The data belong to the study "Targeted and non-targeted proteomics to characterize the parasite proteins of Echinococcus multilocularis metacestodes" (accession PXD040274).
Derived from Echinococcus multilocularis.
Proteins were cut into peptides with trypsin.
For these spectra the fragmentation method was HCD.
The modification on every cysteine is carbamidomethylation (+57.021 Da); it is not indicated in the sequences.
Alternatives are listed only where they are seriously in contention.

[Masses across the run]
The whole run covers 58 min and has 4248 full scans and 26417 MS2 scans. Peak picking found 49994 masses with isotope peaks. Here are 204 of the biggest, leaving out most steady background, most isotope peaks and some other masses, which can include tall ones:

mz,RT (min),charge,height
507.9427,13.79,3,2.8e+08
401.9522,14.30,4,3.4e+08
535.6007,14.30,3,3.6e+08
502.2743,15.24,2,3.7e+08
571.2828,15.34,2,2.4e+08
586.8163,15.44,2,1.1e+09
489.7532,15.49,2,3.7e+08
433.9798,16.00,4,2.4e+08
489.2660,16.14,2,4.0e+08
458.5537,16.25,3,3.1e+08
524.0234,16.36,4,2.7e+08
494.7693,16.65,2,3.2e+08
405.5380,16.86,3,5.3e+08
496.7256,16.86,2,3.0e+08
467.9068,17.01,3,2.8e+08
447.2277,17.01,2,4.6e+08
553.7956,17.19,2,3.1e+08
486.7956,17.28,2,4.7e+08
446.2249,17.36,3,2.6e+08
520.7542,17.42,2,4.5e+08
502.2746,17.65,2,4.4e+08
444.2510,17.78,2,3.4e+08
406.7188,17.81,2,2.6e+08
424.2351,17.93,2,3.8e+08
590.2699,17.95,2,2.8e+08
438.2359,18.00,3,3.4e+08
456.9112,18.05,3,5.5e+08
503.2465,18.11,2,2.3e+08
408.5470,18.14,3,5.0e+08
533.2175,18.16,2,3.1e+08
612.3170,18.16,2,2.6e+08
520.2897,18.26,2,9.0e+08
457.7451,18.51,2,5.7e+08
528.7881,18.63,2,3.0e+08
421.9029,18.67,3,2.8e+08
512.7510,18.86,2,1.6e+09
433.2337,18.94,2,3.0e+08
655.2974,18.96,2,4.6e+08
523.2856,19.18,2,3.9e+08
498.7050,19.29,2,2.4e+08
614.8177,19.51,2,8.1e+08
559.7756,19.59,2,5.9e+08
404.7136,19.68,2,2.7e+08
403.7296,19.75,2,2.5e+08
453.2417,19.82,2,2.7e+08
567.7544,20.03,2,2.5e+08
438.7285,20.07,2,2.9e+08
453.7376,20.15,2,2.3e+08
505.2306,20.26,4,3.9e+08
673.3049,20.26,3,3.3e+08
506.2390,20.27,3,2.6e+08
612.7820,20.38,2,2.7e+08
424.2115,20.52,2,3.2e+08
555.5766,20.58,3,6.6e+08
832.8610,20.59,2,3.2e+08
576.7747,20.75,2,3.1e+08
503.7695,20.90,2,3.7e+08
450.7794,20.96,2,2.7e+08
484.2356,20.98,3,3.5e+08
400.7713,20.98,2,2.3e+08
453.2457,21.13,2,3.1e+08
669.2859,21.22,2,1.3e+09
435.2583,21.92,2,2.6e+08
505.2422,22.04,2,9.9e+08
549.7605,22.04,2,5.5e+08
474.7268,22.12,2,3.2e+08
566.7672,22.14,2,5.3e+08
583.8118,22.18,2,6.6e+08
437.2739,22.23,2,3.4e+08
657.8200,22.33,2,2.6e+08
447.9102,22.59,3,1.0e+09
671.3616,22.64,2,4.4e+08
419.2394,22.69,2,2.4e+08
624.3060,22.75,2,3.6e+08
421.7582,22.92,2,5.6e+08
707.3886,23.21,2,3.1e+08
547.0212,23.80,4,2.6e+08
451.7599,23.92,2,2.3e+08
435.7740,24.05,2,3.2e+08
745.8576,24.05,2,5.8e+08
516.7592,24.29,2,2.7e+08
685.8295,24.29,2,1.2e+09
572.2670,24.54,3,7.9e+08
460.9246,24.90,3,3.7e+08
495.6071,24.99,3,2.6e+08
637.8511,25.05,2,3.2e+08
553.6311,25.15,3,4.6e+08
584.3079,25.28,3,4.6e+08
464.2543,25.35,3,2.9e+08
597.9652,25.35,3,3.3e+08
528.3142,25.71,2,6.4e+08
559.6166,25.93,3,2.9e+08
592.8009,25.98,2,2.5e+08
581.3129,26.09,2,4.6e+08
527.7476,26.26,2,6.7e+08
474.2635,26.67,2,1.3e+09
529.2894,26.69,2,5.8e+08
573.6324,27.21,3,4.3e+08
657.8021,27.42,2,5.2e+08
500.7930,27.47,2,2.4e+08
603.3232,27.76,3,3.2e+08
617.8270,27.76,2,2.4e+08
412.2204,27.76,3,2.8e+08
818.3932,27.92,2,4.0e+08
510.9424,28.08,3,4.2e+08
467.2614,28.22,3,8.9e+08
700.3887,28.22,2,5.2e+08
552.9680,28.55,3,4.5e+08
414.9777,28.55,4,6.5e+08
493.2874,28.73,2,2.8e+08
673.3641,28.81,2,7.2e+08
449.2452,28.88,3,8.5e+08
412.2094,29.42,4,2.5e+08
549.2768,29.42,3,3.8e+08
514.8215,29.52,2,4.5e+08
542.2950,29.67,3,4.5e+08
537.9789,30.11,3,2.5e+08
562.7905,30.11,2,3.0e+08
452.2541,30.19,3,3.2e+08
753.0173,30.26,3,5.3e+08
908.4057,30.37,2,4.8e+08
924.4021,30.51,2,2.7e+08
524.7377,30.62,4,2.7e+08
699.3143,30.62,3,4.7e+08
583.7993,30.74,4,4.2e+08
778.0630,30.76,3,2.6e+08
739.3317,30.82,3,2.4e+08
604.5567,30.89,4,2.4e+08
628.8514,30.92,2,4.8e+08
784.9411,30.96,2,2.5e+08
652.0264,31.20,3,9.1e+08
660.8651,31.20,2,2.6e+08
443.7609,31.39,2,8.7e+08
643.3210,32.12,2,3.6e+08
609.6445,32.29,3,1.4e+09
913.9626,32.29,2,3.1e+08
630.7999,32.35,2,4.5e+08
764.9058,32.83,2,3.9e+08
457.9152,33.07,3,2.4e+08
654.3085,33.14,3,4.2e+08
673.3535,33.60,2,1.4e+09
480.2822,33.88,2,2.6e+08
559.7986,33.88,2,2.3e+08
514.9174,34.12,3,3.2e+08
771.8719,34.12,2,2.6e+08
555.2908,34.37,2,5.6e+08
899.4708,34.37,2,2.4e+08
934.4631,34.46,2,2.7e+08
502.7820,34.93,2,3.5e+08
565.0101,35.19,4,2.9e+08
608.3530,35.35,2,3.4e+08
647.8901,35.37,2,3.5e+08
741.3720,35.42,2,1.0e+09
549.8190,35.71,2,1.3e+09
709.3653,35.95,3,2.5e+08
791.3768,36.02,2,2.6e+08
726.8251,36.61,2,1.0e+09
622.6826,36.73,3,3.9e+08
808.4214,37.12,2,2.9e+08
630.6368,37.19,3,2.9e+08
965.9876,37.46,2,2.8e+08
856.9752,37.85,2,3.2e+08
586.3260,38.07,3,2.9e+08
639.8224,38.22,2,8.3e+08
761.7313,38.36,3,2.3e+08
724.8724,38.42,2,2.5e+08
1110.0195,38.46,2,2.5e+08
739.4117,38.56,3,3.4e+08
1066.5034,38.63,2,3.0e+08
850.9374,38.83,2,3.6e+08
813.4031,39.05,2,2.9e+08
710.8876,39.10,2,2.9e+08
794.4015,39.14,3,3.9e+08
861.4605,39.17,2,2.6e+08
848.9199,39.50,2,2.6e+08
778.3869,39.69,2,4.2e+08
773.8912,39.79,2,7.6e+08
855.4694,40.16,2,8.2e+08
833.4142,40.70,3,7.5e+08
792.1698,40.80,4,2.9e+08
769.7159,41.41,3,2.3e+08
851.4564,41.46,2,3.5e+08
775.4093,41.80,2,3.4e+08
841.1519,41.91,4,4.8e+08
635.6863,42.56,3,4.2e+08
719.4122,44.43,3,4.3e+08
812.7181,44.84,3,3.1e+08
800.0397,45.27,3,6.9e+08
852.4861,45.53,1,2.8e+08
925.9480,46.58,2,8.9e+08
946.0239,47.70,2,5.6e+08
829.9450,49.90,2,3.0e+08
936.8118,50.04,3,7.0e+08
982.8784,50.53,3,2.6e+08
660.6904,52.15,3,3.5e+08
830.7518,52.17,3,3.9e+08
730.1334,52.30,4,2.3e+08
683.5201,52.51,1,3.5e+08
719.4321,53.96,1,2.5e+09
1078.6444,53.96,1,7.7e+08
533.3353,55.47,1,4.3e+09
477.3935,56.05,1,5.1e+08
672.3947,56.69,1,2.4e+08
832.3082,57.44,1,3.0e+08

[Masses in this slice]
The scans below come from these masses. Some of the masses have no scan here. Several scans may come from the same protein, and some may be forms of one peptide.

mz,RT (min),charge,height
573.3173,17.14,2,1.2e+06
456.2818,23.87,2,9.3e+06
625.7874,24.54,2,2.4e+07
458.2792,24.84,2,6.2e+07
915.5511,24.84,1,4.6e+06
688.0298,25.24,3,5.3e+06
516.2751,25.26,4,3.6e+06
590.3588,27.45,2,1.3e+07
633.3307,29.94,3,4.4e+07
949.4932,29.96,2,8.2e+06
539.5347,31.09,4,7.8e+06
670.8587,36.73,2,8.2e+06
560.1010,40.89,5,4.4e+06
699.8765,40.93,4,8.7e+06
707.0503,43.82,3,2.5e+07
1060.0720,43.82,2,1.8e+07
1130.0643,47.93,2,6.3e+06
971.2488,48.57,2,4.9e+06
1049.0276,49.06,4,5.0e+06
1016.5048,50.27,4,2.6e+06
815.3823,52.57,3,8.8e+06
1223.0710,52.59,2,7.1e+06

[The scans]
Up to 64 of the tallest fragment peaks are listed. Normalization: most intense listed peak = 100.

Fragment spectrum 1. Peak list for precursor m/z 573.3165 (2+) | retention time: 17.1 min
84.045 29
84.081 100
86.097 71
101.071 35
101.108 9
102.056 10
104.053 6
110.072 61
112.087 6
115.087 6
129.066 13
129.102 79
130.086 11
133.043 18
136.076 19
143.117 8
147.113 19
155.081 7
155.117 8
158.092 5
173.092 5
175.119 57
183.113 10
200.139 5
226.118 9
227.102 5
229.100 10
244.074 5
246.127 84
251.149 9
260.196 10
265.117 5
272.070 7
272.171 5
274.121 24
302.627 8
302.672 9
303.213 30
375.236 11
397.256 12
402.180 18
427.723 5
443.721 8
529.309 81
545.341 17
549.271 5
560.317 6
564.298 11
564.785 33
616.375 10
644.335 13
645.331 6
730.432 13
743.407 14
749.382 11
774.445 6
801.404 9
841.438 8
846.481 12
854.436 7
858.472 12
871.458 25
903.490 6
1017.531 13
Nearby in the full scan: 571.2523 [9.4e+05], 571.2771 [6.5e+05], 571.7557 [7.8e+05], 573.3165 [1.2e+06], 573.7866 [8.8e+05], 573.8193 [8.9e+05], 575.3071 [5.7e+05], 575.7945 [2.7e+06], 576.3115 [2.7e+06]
Assignments: 147.11 y1 +K | 260.20 y2 +L | 397.26 y3 +H | 560.32 y4 +Y | 774.45 y6 +TL | 903.49 y7 +E | 1017.53 y8 +N | 749.38 b6 | 443.72 b7^2 +H | 129.10 y1-18 | 130.09 y1-17 | 226.12 b2-17 | 101.11 a1 | 84.05 immonium E-18 | 84.08 immonium K-17 | 86.10 immonium L/I | 102.06 immonium E | 110.07 immonium H | 136.08 immonium Y
Candidate: KNETLYHLK (strong)
From: Proliferation associated protein 2G4 (EmuJ_000781200, A0A068YAE1)
Likely also present: QCQNAGITVR/2 at m/z 573.79, with 175.12 y1 | 375.24 y3 | 545.34 y5 | 616.38 y6 | 858.47 y8

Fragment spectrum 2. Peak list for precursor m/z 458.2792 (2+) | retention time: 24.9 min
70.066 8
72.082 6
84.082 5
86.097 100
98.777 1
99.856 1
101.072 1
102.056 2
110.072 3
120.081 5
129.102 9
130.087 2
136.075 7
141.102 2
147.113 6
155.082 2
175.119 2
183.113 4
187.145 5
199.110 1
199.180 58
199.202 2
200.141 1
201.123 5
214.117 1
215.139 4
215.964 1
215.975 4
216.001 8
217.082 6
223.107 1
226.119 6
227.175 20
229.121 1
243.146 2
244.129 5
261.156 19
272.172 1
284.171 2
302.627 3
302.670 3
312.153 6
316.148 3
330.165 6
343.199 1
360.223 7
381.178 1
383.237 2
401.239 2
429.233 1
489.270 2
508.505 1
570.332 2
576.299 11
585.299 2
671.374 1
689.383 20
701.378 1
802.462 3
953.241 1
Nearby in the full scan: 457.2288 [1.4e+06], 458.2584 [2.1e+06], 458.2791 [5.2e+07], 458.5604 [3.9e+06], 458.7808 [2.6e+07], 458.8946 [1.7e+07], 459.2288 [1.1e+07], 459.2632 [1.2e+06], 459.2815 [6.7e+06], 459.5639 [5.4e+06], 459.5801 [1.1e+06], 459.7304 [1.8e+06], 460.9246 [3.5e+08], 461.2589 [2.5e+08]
Assignments: 147.11 y1 +K | 261.16 y2 +N | 360.22 y3 +V | 489.27 y4 +E | 576.30 y5 +S | 689.38 y6 +L | 802.46 y7 +L | 227.18 b2 +LL | 129.10 y1-18 | 130.09 y1-17 | 243.15 y2-18 | 244.13 y2-17 | 343.20 y3-17 | 671.37 y6-18 | 199.18 a2 | 183.11 int. LS-18 | 201.12 int. LS | 214.12 int. VN | 217.08 int. SE | 229.12 int. EV | 312.15 int. LSE-18 | 316.15 int. SEV | 330.17 int. LSE | 429.23 int. LSEV | 72.08 immonium V | 84.08 immonium K-17 | 86.10 immonium L/I | 102.06 immonium E
Candidate: LLLSEVNK (very strong)
From: Cytochrome b c1 complex subunit 2 (EmuJ_000091700, A0A087VYA3)

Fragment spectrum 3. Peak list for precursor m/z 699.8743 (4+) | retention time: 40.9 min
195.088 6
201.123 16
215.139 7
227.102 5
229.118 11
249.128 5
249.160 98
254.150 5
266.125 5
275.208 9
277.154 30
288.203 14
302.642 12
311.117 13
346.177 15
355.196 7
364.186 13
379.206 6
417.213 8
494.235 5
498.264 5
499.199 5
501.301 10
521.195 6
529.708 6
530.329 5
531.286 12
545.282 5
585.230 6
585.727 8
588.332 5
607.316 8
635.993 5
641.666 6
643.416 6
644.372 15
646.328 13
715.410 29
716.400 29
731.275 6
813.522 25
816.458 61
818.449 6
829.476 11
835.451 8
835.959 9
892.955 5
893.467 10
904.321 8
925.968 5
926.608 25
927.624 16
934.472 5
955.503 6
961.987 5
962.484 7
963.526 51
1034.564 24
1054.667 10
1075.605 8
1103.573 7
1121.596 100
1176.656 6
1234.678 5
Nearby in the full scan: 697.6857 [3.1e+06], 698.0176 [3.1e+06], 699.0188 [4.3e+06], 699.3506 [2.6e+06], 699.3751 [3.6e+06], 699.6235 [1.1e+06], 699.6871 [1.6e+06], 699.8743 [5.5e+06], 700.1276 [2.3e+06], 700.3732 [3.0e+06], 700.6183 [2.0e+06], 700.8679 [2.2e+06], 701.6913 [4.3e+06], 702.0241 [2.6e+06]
Assignments: 275.21 y2 +KK | 501.30 y4 +PE | 588.33 y5 +S | 716.40 y7 +GA | 829.48 y8 +I | 1075.61 y10 +FV | 1176.66 y11 +T | 835.45 y16^2 | 229.12 b2 +ID | 607.32 b6 | 934.47 b18^2 | 201.12 a2 | 835.96 y16^2 isotope
Candidate: IDLGAHIDGFSSVIGHTFVIGASPEKK at M+1 (strong)
From: Proliferation associated protein 2G4 (EmuJ_000781200, A0A068YAE1)

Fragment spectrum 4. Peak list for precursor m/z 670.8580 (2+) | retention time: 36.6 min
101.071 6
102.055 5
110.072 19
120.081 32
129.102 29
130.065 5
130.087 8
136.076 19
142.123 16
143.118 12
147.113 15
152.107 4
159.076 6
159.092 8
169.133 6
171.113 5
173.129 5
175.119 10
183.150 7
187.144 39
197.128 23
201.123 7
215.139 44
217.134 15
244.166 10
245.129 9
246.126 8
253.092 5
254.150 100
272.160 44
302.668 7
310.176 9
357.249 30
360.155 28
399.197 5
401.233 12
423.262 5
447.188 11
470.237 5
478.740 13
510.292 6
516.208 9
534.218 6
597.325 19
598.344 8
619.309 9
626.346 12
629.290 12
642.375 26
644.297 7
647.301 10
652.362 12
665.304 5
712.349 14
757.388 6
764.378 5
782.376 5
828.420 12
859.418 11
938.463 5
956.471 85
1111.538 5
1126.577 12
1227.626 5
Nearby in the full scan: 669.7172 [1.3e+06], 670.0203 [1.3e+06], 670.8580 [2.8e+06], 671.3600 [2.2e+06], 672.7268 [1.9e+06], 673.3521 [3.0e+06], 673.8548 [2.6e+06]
Assignments: 147.11 y1 +K | 310.18 y2 +Y | 423.26 y3 +L | 510.29 y4 +S | 597.33 y5 +S | 712.35 y6 +D | 859.42 y7 +F | 956.47 y8 +P | 478.74 y8^2 | 1126.58 y10 +GL | 1227.63 y11 +T | 215.14 b2 +IT | 272.16 b3 +G | 129.10 y1-18 | 130.09 y1-17 | 938.46 y8-18 | 197.13 b2-18 | 254.15 b3-18 | 187.14 a2 | 244.17 a3 | 143.12 int. GL-28 | 159.08 int. TG | 171.11 int. GL | 173.13 int. SL-28 | 201.12 int. SL | 217.13 int. PF-28 | 245.13 int. PF | 360.16 int. PFD | 447.19 int. PFDS | 534.22 int. PFDSS | 647.30 int. PFDSSL | 120.08 immonium F | 136.08 immonium Y
Candidate: ITGLPFDSSLYK (very strong)
From: Proliferation associated protein 2G4 (EmuJ_000781200, A0A068YAE1)

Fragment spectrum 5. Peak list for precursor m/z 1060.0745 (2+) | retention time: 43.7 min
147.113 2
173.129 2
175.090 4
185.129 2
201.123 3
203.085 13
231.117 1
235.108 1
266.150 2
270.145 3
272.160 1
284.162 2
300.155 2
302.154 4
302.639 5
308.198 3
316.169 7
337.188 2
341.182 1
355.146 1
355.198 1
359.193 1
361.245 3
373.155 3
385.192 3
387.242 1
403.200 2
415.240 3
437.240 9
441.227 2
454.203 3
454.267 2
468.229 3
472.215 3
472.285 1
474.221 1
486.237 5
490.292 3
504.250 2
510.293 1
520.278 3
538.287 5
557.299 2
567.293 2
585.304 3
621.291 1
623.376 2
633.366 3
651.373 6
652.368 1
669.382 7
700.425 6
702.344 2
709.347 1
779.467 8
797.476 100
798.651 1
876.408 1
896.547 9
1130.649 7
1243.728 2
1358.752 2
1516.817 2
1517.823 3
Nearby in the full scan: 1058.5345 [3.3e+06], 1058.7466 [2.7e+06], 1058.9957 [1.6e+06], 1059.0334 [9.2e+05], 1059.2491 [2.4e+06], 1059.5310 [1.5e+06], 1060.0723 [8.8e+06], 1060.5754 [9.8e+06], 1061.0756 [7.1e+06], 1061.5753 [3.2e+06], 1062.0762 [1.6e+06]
Assignments: 147.11 y1 +K | 361.25 y3 +TL | 490.29 y4 +E | 700.43 y6 +PL | 797.48 y7 +P | 896.55 y8 +V | 1130.65 y10 +AY | 1243.73 y11 +I | 1358.75 y12 +D | 1516.82 y14 +GT | 203.09 b2 +MA | 316.17 b3 +L | 403.20 b4 +S | 504.25 b5 +T | 876.41 b9 | 779.47 y7-18 | 385.19 b4-18 | 486.24 b5-18 | 585.30 b6-18 | 175.09 a2 | 173.13 int. LS-28 | 185.13 int. AL | 201.12 int. LS | 235.11 int. AY | 272.16 int. ALS | 300.16 int. DIA | 308.20 int. PPL | 359.19 int. TVGT | 437.24 int. PPLE | 538.29 int. PPLET | 651.37 int. PPLETL | 1517.82 y14 isotope
Candidate: MALSTVGTDIAYVPPLETLK (very strong)
From: Cytochrome b c1 complex subunit 2 (EmuJ_000091700, A0A087VYA3)

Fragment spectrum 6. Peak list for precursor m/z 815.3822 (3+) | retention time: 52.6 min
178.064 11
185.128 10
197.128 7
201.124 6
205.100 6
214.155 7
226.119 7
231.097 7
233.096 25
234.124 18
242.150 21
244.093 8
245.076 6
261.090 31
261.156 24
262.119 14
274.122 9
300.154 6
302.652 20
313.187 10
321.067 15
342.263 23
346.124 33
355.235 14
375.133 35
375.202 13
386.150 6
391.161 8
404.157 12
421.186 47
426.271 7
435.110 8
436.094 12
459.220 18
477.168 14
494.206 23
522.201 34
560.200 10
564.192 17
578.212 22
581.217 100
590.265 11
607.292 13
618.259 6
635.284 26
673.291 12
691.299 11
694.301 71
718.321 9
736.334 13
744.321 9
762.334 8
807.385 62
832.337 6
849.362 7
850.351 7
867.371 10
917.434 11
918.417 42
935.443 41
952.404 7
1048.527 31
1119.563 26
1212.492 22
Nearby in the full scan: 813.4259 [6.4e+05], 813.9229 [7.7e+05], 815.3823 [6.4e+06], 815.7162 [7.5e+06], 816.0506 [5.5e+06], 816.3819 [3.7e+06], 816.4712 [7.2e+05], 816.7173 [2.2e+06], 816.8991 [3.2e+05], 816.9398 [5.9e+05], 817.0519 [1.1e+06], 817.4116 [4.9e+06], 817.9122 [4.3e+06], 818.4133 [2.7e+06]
Assignments: 261.16 y2 +NK | 421.19 y3 +C | 581.22 y4 +C | 694.30 y5 +L | 807.39 y6 +L | 935.44 y7 +Q | 1048.53 y8 +I | 1119.56 y9 +A | 261.09 b2 +ME | 375.13 b3 +N | 522.20 b4 +F | 635.28 b5 +I | 736.33 b6 +T | 867.37 b7 +M | 1212.49 b10 +TED | 404.16 y3-17 | 564.19 y4-17 | 918.42 y7-17 | 618.26 b5-17 | 718.32 b6-18 | 849.36 b7-18 | 850.35 b7-17 | 233.10 a2 | 494.21 a4 | 607.29 a5 | 185.13 int. IA | 214.16 int. IQ-28 | 231.10 int. TE | 234.12 int. NF-28 | 242.15 int. IQ | 244.09 int. EN | 245.08 int. ED | 262.12 int. NF | 274.12 int. LC | 300.15 int. DIA | 313.19 int. AIQ | 321.07 int. CC | 346.12 int. TED | 355.24 int. IQL | 375.20 int. NFI | 391.16 int. ENF | 426.27 int. IAIQ | 435.11 int. CCN | 477.17 int. MTED
Candidate: MENFITMTEDIAIQLLCCNK (very strong)
From: Cytochrome b c1 complex subunit 2 (EmuJ_000091700, A0A087VYA3)

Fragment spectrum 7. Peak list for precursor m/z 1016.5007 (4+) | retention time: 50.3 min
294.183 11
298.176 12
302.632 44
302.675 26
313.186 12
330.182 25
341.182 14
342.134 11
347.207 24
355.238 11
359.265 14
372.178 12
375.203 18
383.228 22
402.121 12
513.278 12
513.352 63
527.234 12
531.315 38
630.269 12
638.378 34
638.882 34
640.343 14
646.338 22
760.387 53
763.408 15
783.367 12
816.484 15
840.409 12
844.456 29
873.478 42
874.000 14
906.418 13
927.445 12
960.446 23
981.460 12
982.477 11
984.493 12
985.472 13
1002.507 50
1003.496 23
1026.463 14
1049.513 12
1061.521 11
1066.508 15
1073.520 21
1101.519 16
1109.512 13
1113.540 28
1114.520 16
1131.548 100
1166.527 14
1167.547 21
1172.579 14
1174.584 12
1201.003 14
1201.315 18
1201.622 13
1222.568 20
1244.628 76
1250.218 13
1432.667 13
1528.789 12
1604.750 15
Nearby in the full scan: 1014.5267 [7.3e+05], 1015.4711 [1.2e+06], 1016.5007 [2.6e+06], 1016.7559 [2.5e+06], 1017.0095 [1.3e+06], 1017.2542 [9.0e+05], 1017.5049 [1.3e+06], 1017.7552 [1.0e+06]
Assignments: 359.27 y3 +LVK | 531.32 y5 +GD | 646.34 y6 +D | 760.39 y7 +N | 873.48 y8 +L | 1002.51 y9 +E | 1131.55 y10 +E | 1244.63 y11 +I | 1073.52 y28^3 | 375.20 b4 | 844.46 b9 | 372.18 y7-17^2 | 984.49 y9-18 | 985.47 y9-17 | 1113.54 y10-18 | 1114.52 y10-17 | 981.46 b18-17^2 | 1222.57 b23-18^2 | 347.21 a4 | 298.18 int. SPI | 383.23 int. PTAI
Candidate: GVAFPTAISVNNFICHYSPISGEENIIEELNDGDLVK at M+1 (moderate) or GVAFPTAISVNN(deam)FICHYSPISGEENIIEELNDGDLVK (very weak) or GVAFPTAISVN(deam)NFICHYSPISGEENIIEELNDGDLVK (very weak)
The 1 Da shift has two readings: isotope or deamidation.
From: Proliferation associated protein 2G4 (EmuJ_000781200, A0A068YAE1)

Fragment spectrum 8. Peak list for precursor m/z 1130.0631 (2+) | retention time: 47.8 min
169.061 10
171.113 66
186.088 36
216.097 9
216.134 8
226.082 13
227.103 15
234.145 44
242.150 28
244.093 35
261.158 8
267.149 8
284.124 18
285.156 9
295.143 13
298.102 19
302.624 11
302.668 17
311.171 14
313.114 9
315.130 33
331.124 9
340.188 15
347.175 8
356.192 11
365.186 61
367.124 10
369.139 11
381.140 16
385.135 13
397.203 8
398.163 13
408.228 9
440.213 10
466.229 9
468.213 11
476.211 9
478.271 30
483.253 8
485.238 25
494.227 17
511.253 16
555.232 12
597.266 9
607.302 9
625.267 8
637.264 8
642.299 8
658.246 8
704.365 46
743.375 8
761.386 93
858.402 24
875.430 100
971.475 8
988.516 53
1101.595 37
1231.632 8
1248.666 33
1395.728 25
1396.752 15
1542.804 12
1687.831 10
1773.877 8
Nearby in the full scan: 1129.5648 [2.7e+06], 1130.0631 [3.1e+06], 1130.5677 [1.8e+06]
Assignments: none made
Candidate: unassigned
A peptide near this m/z would explain some peaks: AVANESGSFFFLINGPEIMSK/2 at m/z 1129.56, with 171.11 b2 | 234.15 y2 | 242.15 b3 | 356.19 b4 | 365.19 y3 | 478.27 y4 | 485.24 b5 | 704.37 y6 | 761.39 y7 | 875.43 y8 | 988.52 y9 | 1101.60 y10 | 1248.67 y11 | 1395.73 y12 | 1542.80 y13 | 1773.88 y16

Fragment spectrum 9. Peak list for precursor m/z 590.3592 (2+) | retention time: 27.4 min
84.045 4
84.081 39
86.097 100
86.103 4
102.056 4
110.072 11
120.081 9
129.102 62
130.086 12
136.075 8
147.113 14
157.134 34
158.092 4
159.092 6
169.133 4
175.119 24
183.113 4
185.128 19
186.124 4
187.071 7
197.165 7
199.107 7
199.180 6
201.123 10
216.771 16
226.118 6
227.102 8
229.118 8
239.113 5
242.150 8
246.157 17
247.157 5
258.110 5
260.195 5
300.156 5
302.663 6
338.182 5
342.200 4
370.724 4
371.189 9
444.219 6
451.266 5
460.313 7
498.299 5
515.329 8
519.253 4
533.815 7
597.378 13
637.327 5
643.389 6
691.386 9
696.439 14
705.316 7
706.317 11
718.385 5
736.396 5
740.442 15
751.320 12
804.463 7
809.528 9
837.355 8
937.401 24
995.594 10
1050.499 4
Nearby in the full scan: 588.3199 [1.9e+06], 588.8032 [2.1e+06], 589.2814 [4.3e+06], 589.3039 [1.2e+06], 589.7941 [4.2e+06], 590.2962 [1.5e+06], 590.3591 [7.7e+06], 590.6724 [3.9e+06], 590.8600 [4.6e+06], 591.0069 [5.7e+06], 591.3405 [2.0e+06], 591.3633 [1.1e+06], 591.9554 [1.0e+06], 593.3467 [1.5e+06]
Assignments: 147.11 y1 +K | 260.20 y2 +L | 460.31 y4 +TV | 597.38 y5 +H | 696.44 y6 +V | 809.53 y7 +I | 995.59 y9 +GE | 498.30 y9^2 | 533.82 y10^2 +A | 185.13 b2 +LA | 242.15 b3 +G | 371.19 b4 +E | 129.10 y1-18 | 130.09 y1-17 | 157.13 a2 | 258.11 int. AGE | 300.16 int. GEI | 338.18 int. VHT | 342.20 int. EIV | 451.27 int. IVHT | 84.05 immonium E-18 | 84.08 immonium K-17 | 86.10 immonium L/I | 102.06 immonium E | 110.07 immonium H
Candidate: LAGEIVHTVLK (very strong)
From: Proliferation associated protein 2G4 (EmuJ_000781200, A0A068YAE1)

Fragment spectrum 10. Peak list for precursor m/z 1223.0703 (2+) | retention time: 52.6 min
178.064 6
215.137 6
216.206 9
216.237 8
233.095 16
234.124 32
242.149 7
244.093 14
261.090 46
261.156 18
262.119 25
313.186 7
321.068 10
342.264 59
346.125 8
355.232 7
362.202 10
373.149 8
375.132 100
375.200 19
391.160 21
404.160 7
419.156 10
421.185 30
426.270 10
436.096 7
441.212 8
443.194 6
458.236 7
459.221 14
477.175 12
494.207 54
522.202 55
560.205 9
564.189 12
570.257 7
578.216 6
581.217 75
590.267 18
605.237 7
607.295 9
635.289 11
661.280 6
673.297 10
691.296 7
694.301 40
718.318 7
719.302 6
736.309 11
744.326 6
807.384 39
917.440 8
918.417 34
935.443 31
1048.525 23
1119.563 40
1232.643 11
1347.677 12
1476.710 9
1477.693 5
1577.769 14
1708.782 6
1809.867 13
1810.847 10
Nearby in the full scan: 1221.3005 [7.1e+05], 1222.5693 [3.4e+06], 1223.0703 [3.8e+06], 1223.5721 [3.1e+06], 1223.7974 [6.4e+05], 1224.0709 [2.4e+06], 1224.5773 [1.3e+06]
Assignments: 261.16 y2 +NK | 421.19 y3 +C | 581.22 y4 +C | 694.30 y5 +L | 807.38 y6 +L | 935.44 y7 +Q | 1048.53 y8 +I | 1119.56 y9 +A | 1232.64 y10 +I | 1347.68 y11 +D | 1476.71 y12 +E | 1577.77 y13 +T | 1809.87 y15 +TM | 261.09 b2 +ME | 375.13 b3 +N | 522.20 b4 +F | 635.29 b5 +I | 404.16 y3-17 | 564.19 y4-17 | 918.42 y7-17 | 718.32 b6-18 | 719.30 b6-17 | 233.10 a2 | 494.21 a4 | 607.30 a5 | 215.14 int. IT | 234.12 int. NF-28 | 242.15 int. IQ | 244.09 int. EN | 262.12 int. NF | 313.19 int. AIQ | 321.07 int. CC | 346.13 int. TED | 355.23 int. IQL | 373.15 int. ENF-18 | 375.20 int. NFI | 391.16 int. ENF | 426.27 int. IAIQ
Candidate: MENFITMTEDIAIQLLCCNK at M+1 (very strong)
From: Cytochrome b c1 complex subunit 2 (EmuJ_000091700, A0A087VYA3)

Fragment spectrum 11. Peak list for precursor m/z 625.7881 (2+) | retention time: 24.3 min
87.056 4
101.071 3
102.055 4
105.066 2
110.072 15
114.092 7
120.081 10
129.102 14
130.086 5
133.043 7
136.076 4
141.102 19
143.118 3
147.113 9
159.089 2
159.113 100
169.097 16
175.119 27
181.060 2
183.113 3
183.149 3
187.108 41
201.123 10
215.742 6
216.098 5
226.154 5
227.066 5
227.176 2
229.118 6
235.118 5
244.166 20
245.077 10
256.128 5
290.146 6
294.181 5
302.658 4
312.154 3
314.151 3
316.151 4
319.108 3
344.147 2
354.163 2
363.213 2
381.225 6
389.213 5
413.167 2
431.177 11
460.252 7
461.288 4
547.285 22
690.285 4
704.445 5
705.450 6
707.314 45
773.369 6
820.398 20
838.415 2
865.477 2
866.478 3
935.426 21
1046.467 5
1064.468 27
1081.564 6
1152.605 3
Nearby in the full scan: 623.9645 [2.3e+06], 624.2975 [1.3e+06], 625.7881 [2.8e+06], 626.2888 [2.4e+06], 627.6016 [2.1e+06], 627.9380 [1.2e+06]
Assignments: 175.12 y1 +R | 290.15 y2 +D | 389.21 y3 +V | 460.25 y4 +A | 547.29 y5 +S | 707.31 y6 +C | 354.16 y6^2 | 820.40 y7 +I | 935.43 y8 +D | 1064.47 y9 +E | 187.11 b2 +SV | 316.15 b3 +E | 431.18 b4 +D | 690.29 y6-17 | 1046.47 y9-18 | 169.10 b2-18 | 413.17 b4-18 | 159.11 a2 | 201.12 int. VE-28 | 227.07 int. ED-18 | 229.12 int. VE | 245.08 int. ED | 319.11 int. CSA | 344.15 int. VED | 102.06 immonium E | 133.04 immonium C(cam)
Candidate: SVEDICSAVDR (very strong)
From: Cytochrome b c1 complex subunit 2 (EmuJ_000091700, A0A087VYA3)

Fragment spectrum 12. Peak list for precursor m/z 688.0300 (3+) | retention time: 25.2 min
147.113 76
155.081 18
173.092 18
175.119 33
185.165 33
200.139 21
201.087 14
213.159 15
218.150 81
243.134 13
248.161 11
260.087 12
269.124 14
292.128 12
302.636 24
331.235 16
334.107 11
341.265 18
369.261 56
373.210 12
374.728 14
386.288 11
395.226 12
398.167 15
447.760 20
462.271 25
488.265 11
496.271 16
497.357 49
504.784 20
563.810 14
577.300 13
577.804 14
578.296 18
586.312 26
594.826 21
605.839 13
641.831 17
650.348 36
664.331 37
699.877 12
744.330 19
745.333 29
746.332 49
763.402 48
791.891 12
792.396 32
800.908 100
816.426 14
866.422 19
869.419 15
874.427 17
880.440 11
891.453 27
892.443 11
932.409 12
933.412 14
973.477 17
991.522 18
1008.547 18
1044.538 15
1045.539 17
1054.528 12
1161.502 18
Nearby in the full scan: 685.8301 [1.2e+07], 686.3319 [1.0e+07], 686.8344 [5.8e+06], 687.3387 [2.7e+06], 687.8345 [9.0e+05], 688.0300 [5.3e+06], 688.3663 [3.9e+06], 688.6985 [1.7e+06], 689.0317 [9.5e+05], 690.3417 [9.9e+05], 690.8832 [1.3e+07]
Assignments: 147.11 y1 +K | 218.15 y2 +A | 331.24 y3 +I | 462.27 y4 +M | 577.30 y5 +D | 664.33 y6 +S | 763.40 y7 +V | 891.45 y8 +Q | 1054.53 y9 +Y | 369.26 b3 +RLV | 497.36 b4 +K | 447.76 b8^2 | 1008.55 b9 +N | 504.78 b9^2 | 586.31 b10^2 +Y | 650.35 b11^2 +Q | 699.88 b12^2 +V | 800.91 b14^2 +SD | 866.42 b15^2 +M | 200.14 y2-18 | 874.43 y8-17 | 374.73 b7-17^2 | 991.52 b9-17 | 496.27 b9-17^2 | 577.80 b10-17^2 | 641.83 b11-17^2 | 791.89 b14-18^2 | 792.40 b14-17^2 | 341.27 a3 | 155.08 int. PG | 185.17 int. LV-28 | 213.16 int. LV | 269.12 int. PGN | 292.13 int. YQ | 334.11 int. SDM | 398.17 int. PGNE
Candidate: RLVKPGNENYQVSDMIAK (very strong)
From: Proliferation associated protein 2G4 (EmuJ_000781200, A0A068YAE1)

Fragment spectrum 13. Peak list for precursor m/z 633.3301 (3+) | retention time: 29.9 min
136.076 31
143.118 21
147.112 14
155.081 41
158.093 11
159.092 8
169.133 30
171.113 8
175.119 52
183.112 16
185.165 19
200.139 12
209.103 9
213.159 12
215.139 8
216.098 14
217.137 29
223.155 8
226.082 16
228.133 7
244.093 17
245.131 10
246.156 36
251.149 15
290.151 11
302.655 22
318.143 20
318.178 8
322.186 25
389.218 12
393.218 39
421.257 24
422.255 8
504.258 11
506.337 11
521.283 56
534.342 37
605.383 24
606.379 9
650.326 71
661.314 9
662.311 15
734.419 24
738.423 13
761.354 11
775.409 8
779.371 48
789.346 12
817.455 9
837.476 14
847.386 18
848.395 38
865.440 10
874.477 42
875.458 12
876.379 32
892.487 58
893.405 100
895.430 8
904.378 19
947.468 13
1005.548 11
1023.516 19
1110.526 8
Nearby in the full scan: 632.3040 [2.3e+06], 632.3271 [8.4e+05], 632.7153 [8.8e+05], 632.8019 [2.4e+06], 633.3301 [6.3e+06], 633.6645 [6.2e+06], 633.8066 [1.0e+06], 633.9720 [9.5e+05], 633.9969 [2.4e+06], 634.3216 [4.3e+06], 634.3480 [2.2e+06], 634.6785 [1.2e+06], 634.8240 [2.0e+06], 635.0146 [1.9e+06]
Assignments: 175.12 y1 +R | 246.16 y2 +A | 521.28 y4 +QF | 650.33 y5 +E | 779.37 y6 +E | 893.41 y7 +N | 213.16 b2 +VL | 421.26 b4 +AH | 534.34 b5 +L | 734.42 b7 +AE | 892.49 b9 +TG | 158.09 y1-17 | 504.26 y4-17 | 761.35 y6-18 | 876.38 y7-17 | 817.46 b8-18 | 874.48 b9-18 | 185.17 a2 | 143.12 int. GI-28 | 171.11 int. GI | 200.14 int. IN-28 | 209.10 int. AH | 216.10 int. NE-28 | 223.16 int. HL-28 | 226.08 int. NE-18 | 228.13 int. IN | 244.09 int. NE | 251.15 int. HL | 322.19 int. LAH
Candidate: VLAHLAETGINEEQFAR (very strong)
From: Cytochrome b c1 complex subunit 2 (EmuJ_000091700, A0A087VYA3)

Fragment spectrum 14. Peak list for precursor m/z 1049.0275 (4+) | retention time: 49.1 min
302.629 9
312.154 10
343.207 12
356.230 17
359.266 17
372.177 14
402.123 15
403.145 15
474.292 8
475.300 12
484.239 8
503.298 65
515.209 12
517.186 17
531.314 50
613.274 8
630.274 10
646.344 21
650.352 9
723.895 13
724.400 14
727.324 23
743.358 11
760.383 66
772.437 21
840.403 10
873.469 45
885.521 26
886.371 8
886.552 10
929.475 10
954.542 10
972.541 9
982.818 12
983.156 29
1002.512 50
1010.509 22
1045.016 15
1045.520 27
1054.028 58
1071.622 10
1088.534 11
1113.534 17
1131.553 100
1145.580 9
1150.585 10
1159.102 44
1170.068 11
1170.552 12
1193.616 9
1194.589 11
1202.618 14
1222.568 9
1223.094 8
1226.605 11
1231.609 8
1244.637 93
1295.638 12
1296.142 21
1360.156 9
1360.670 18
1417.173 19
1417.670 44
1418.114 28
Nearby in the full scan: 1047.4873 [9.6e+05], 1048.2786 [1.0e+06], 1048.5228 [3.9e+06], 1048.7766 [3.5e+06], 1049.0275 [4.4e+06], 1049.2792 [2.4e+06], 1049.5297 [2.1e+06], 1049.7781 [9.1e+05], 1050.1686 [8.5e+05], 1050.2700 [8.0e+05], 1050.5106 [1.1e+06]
Assignments: 359.27 y3 +LVK | 474.29 y4 +D | 531.31 y5 +G | 646.34 y6 +D | 760.38 y7 +N | 873.47 y8 +L | 1002.51 y9 +E | 1131.55 y10 +E | 1244.64 y11 +I | 356.23 b4 | 503.30 b5 +F | 772.44 b8 +PTA | 885.52 b9 +I | 972.54 b10 +S | 1071.62 b11 +V | 650.35 b13^2 +NN | 723.90 b14^2 +F | 1010.51 b18^2 | 1054.03 b19^2 +S | 1159.10 b21^2 +PI | 1202.62 b22^2 +S | 1295.64 b24^2 +GE | 1360.16 b25^2 +E | 1417.17 b26^2 +N | 982.82 b27^3 +I | 743.36 y7-17 | 372.18 y7-17^2 | 1113.53 y10-18 | 954.54 b10-18 | 1045.02 b19-18^2 | 1045.52 b19-17^2 | 1150.59 b21-17^2 | 1193.62 b22-18^2 | 475.30 a5 | 402.12 int. NDGD | 403.15 int. SGEE | 484.24 int. PISGE | 724.40 b14^2 isotope | 983.16 b27^3 isotope | 1296.14 b24^2 isotope | 1417.67 b26^2 isotope
Candidate: KGVAFPTAISVNNFICHYSPISGEENIIEELNDGDLVK at M+3 (strong)
From: Proliferation associated protein 2G4 (EmuJ_000781200, A0A068YAE1)

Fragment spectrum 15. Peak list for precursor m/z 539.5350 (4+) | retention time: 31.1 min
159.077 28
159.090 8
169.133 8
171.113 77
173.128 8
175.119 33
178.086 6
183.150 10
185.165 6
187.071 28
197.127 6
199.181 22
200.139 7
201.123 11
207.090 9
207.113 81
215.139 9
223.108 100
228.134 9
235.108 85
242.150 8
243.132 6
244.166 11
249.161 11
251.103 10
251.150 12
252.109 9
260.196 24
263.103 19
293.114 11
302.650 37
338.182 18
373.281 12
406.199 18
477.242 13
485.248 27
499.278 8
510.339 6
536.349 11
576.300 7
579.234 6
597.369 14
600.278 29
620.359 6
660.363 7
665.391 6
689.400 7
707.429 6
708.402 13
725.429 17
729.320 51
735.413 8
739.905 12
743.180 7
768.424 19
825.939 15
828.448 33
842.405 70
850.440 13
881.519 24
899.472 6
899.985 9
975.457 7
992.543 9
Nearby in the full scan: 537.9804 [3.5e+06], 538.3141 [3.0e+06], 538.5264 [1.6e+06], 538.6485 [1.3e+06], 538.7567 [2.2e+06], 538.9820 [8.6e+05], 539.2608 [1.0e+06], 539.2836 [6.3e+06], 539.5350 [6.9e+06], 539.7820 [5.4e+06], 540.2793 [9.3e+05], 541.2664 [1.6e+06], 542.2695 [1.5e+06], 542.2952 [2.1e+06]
Assignments: 260.20 y2 +LK | 373.28 y3 +L | 510.34 y4 +H | 597.37 y5 +S | 725.43 y6 +Q | 881.52 y8 +GV | 768.42 y13^2 | 825.94 y14^2 +D | 899.47 y15^2 +F | 171.11 b2 +AV | 242.15 b3 +A | 708.40 y6-17 | 992.54 y9-17 | 338.18 int. SHL | 579.23 int. FDCR
Candidate: AVADFDCRPIQGVQSHLLK at M+1 (very strong)
From: Proliferation associated protein 2G4 (EmuJ_000781200, A0A068YAE1)

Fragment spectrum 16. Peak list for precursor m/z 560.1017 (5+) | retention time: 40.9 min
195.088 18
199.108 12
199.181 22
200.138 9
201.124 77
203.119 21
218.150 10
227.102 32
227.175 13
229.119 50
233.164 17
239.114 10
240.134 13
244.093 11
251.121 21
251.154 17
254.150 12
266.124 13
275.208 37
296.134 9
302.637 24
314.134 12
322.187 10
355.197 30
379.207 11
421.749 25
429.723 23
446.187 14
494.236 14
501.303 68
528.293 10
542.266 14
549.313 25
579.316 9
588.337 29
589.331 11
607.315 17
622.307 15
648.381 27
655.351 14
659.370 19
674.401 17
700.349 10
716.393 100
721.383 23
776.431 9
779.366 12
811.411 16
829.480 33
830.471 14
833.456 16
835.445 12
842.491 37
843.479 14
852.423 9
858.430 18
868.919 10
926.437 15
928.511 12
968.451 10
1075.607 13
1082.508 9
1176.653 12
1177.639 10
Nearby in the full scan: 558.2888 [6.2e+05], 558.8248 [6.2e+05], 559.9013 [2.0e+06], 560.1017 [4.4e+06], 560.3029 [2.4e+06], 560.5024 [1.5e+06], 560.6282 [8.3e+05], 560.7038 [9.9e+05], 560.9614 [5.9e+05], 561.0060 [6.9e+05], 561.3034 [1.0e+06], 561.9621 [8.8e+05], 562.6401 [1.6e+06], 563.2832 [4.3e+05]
Assignments: 275.21 y2 +KK | 501.30 y4 +PE | 251.15 y4^2 | 588.34 y5 +S | 659.37 y6 +A | 716.39 y7 +G | 829.48 y8 +I | 1075.61 y10 +FV | 1176.65 y11 +T | 528.29 y15^3 | 229.12 b2 +ID | 607.32 b6 | 835.45 b8 +ID | 201.12 a2 | 266.12 int. GAH | 296.13 int. GHT | 314.13 int. SPE | 322.19 int. AHI | 355.20 int. PEK | 379.21 int. LGAH
Candidate: IDLGAHIDGFSSVIGHTFVIGASPEKK at M+1 (strong)
From: Proliferation associated protein 2G4 (EmuJ_000781200, A0A068YAE1)

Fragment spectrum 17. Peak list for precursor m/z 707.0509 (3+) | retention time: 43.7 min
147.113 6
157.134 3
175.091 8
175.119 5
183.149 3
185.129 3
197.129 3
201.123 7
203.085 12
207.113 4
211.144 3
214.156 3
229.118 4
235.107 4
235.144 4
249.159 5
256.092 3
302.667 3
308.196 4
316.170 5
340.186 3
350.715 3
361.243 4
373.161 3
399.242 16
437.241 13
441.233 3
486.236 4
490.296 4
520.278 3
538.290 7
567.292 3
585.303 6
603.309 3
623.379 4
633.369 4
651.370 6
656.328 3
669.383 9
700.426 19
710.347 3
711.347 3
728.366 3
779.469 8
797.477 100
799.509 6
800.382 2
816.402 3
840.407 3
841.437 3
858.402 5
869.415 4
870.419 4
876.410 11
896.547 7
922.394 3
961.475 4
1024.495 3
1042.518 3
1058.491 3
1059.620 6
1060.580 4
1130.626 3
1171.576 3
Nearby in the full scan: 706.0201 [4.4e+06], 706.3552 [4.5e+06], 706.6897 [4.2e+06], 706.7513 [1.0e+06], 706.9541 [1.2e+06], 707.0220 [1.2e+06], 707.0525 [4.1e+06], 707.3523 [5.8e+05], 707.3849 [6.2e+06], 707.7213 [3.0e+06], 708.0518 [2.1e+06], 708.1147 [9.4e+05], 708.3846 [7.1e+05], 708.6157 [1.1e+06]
Same neutral mass as scan 5, in a different charge state and at about the same time. Recurring here: that scan's b9, y1, y3, y4, y6, y7, y8 and y10.
Assignments: 147.11 y1 +K | 361.24 y3 +TL | 490.30 y4 +E | 700.43 y6 +PL | 350.72 y6^2 | 797.48 y7 +P | 399.24 y7^2 | 896.55 y8 +V | 1059.62 y9 +Y | 1130.63 y10 +A | 203.09 b2 +MA | 316.17 b3 +L | 603.31 b6 +STV | 876.41 b9 +GTD | 779.47 y7-18 | 486.24 b5-18 | 585.30 b6-18 | 858.40 b9-18 | 1042.52 b11-18 | 175.09 a2 | 157.13 int. AL-28 | 183.15 int. PL-28 | 185.13 int. AL | 197.13 int. VP | 201.12 int. LS | 207.11 int. AY-28 | 211.14 int. PL | 229.12 int. DI | 235.11 int. AY | 308.20 int. PPL | 340.19 int. PLE | 437.24 int. PPLE | 441.23 int. PLET | 538.29 int. PPLET | 651.37 int. PPLETL
Candidate: MALSTVGTDIAYVPPLETLK (very strong)
From: Cytochrome b c1 complex subunit 2 (EmuJ_000091700, A0A087VYA3)

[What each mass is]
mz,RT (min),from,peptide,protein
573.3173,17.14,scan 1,KNETLYHLK,Proliferation associated protein 2G4 (A0A068YAE1)
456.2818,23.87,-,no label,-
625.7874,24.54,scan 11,SVEDICSAVDR,Cytochrome b c1 complex subunit 2 (A0A087VYA3)
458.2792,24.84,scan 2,LLLSEVNK,Cytochrome b c1 complex subunit 2 (A0A087VYA3)
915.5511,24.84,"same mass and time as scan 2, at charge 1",LLLSEVNK,Cytochrome b c1 complex subunit 2 (A0A087VYA3)
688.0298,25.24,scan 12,RLVKPGNENYQVSDMIAK,Proliferation associated protein 2G4 (A0A068YAE1)
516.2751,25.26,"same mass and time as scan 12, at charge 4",RLVKPGNENYQVSDMIAK,Proliferation associated protein 2G4 (A0A068YAE1)
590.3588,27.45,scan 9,LAGEIVHTVLK,Proliferation associated protein 2G4 (A0A068YAE1)
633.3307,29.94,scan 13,VLAHLAETGINEEQFAR,Cytochrome b c1 complex subunit 2 (A0A087VYA3)
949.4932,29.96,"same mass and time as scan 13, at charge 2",VLAHLAETGINEEQFAR,Cytochrome b c1 complex subunit 2 (A0A087VYA3)
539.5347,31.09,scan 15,AVADFDCRPIQGVQSHLLK at M+1,Proliferation associated protein 2G4 (A0A068YAE1)
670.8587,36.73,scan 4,ITGLPFDSSLYK,Proliferation associated protein 2G4 (A0A068YAE1)
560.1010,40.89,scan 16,IDLGAHIDGFSSVIGHTFVIGASPEKK at M+1,Proliferation associated protein 2G4 (A0A068YAE1)
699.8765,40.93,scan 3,IDLGAHIDGFSSVIGHTFVIGASPEKK at M+1,Proliferation associated protein 2G4 (A0A068YAE1)
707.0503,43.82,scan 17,MALSTVGTDIAYVPPLETLK,Cytochrome b c1 complex subunit 2 (A0A087VYA3)
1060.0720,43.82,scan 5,MALSTVGTDIAYVPPLETLK,Cytochrome b c1 complex subunit 2 (A0A087VYA3)
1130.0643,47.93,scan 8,no label,-
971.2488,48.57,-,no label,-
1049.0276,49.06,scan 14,KGVAFPTAISVNNFICHYSPISGEENIIEELNDGDLVK at M+3,Proliferation associated protein 2G4 (A0A068YAE1)
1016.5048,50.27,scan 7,GVAFPTAISVNNFICHYSPISGEENIIEELNDGDLVK at M+1 (uncertain),Proliferation associated protein 2G4 (A0A068YAE1)
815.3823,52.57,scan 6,MENFITMTEDIAIQLLCCNK,Cytochrome b c1 complex subunit 2 (A0A087VYA3)
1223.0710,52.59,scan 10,MENFITMTEDIAIQLLCCNK at M+1,Cytochrome b c1 complex subunit 2 (A0A087VYA3)

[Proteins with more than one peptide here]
- Scans 1, 3, 4, 7, 9, 12, 14, 15 and 16: 8 peptides of Proliferation associated protein 2G4 (EmuJ_000781200, A0A068YAE1). These scans cover residues 23-33, 72-136, 157-193, 251-259 and 334-345 of its 388 residues.
- Scans 2, 5, 6, 10, 11, 13 and 17: 5 peptides of Cytochrome b c1 complex subunit 2 (EmuJ_000091700, A0A087VYA3). These scans cover residues 370-386, 399-418, 432-450 and 461-480 of its 482 residues.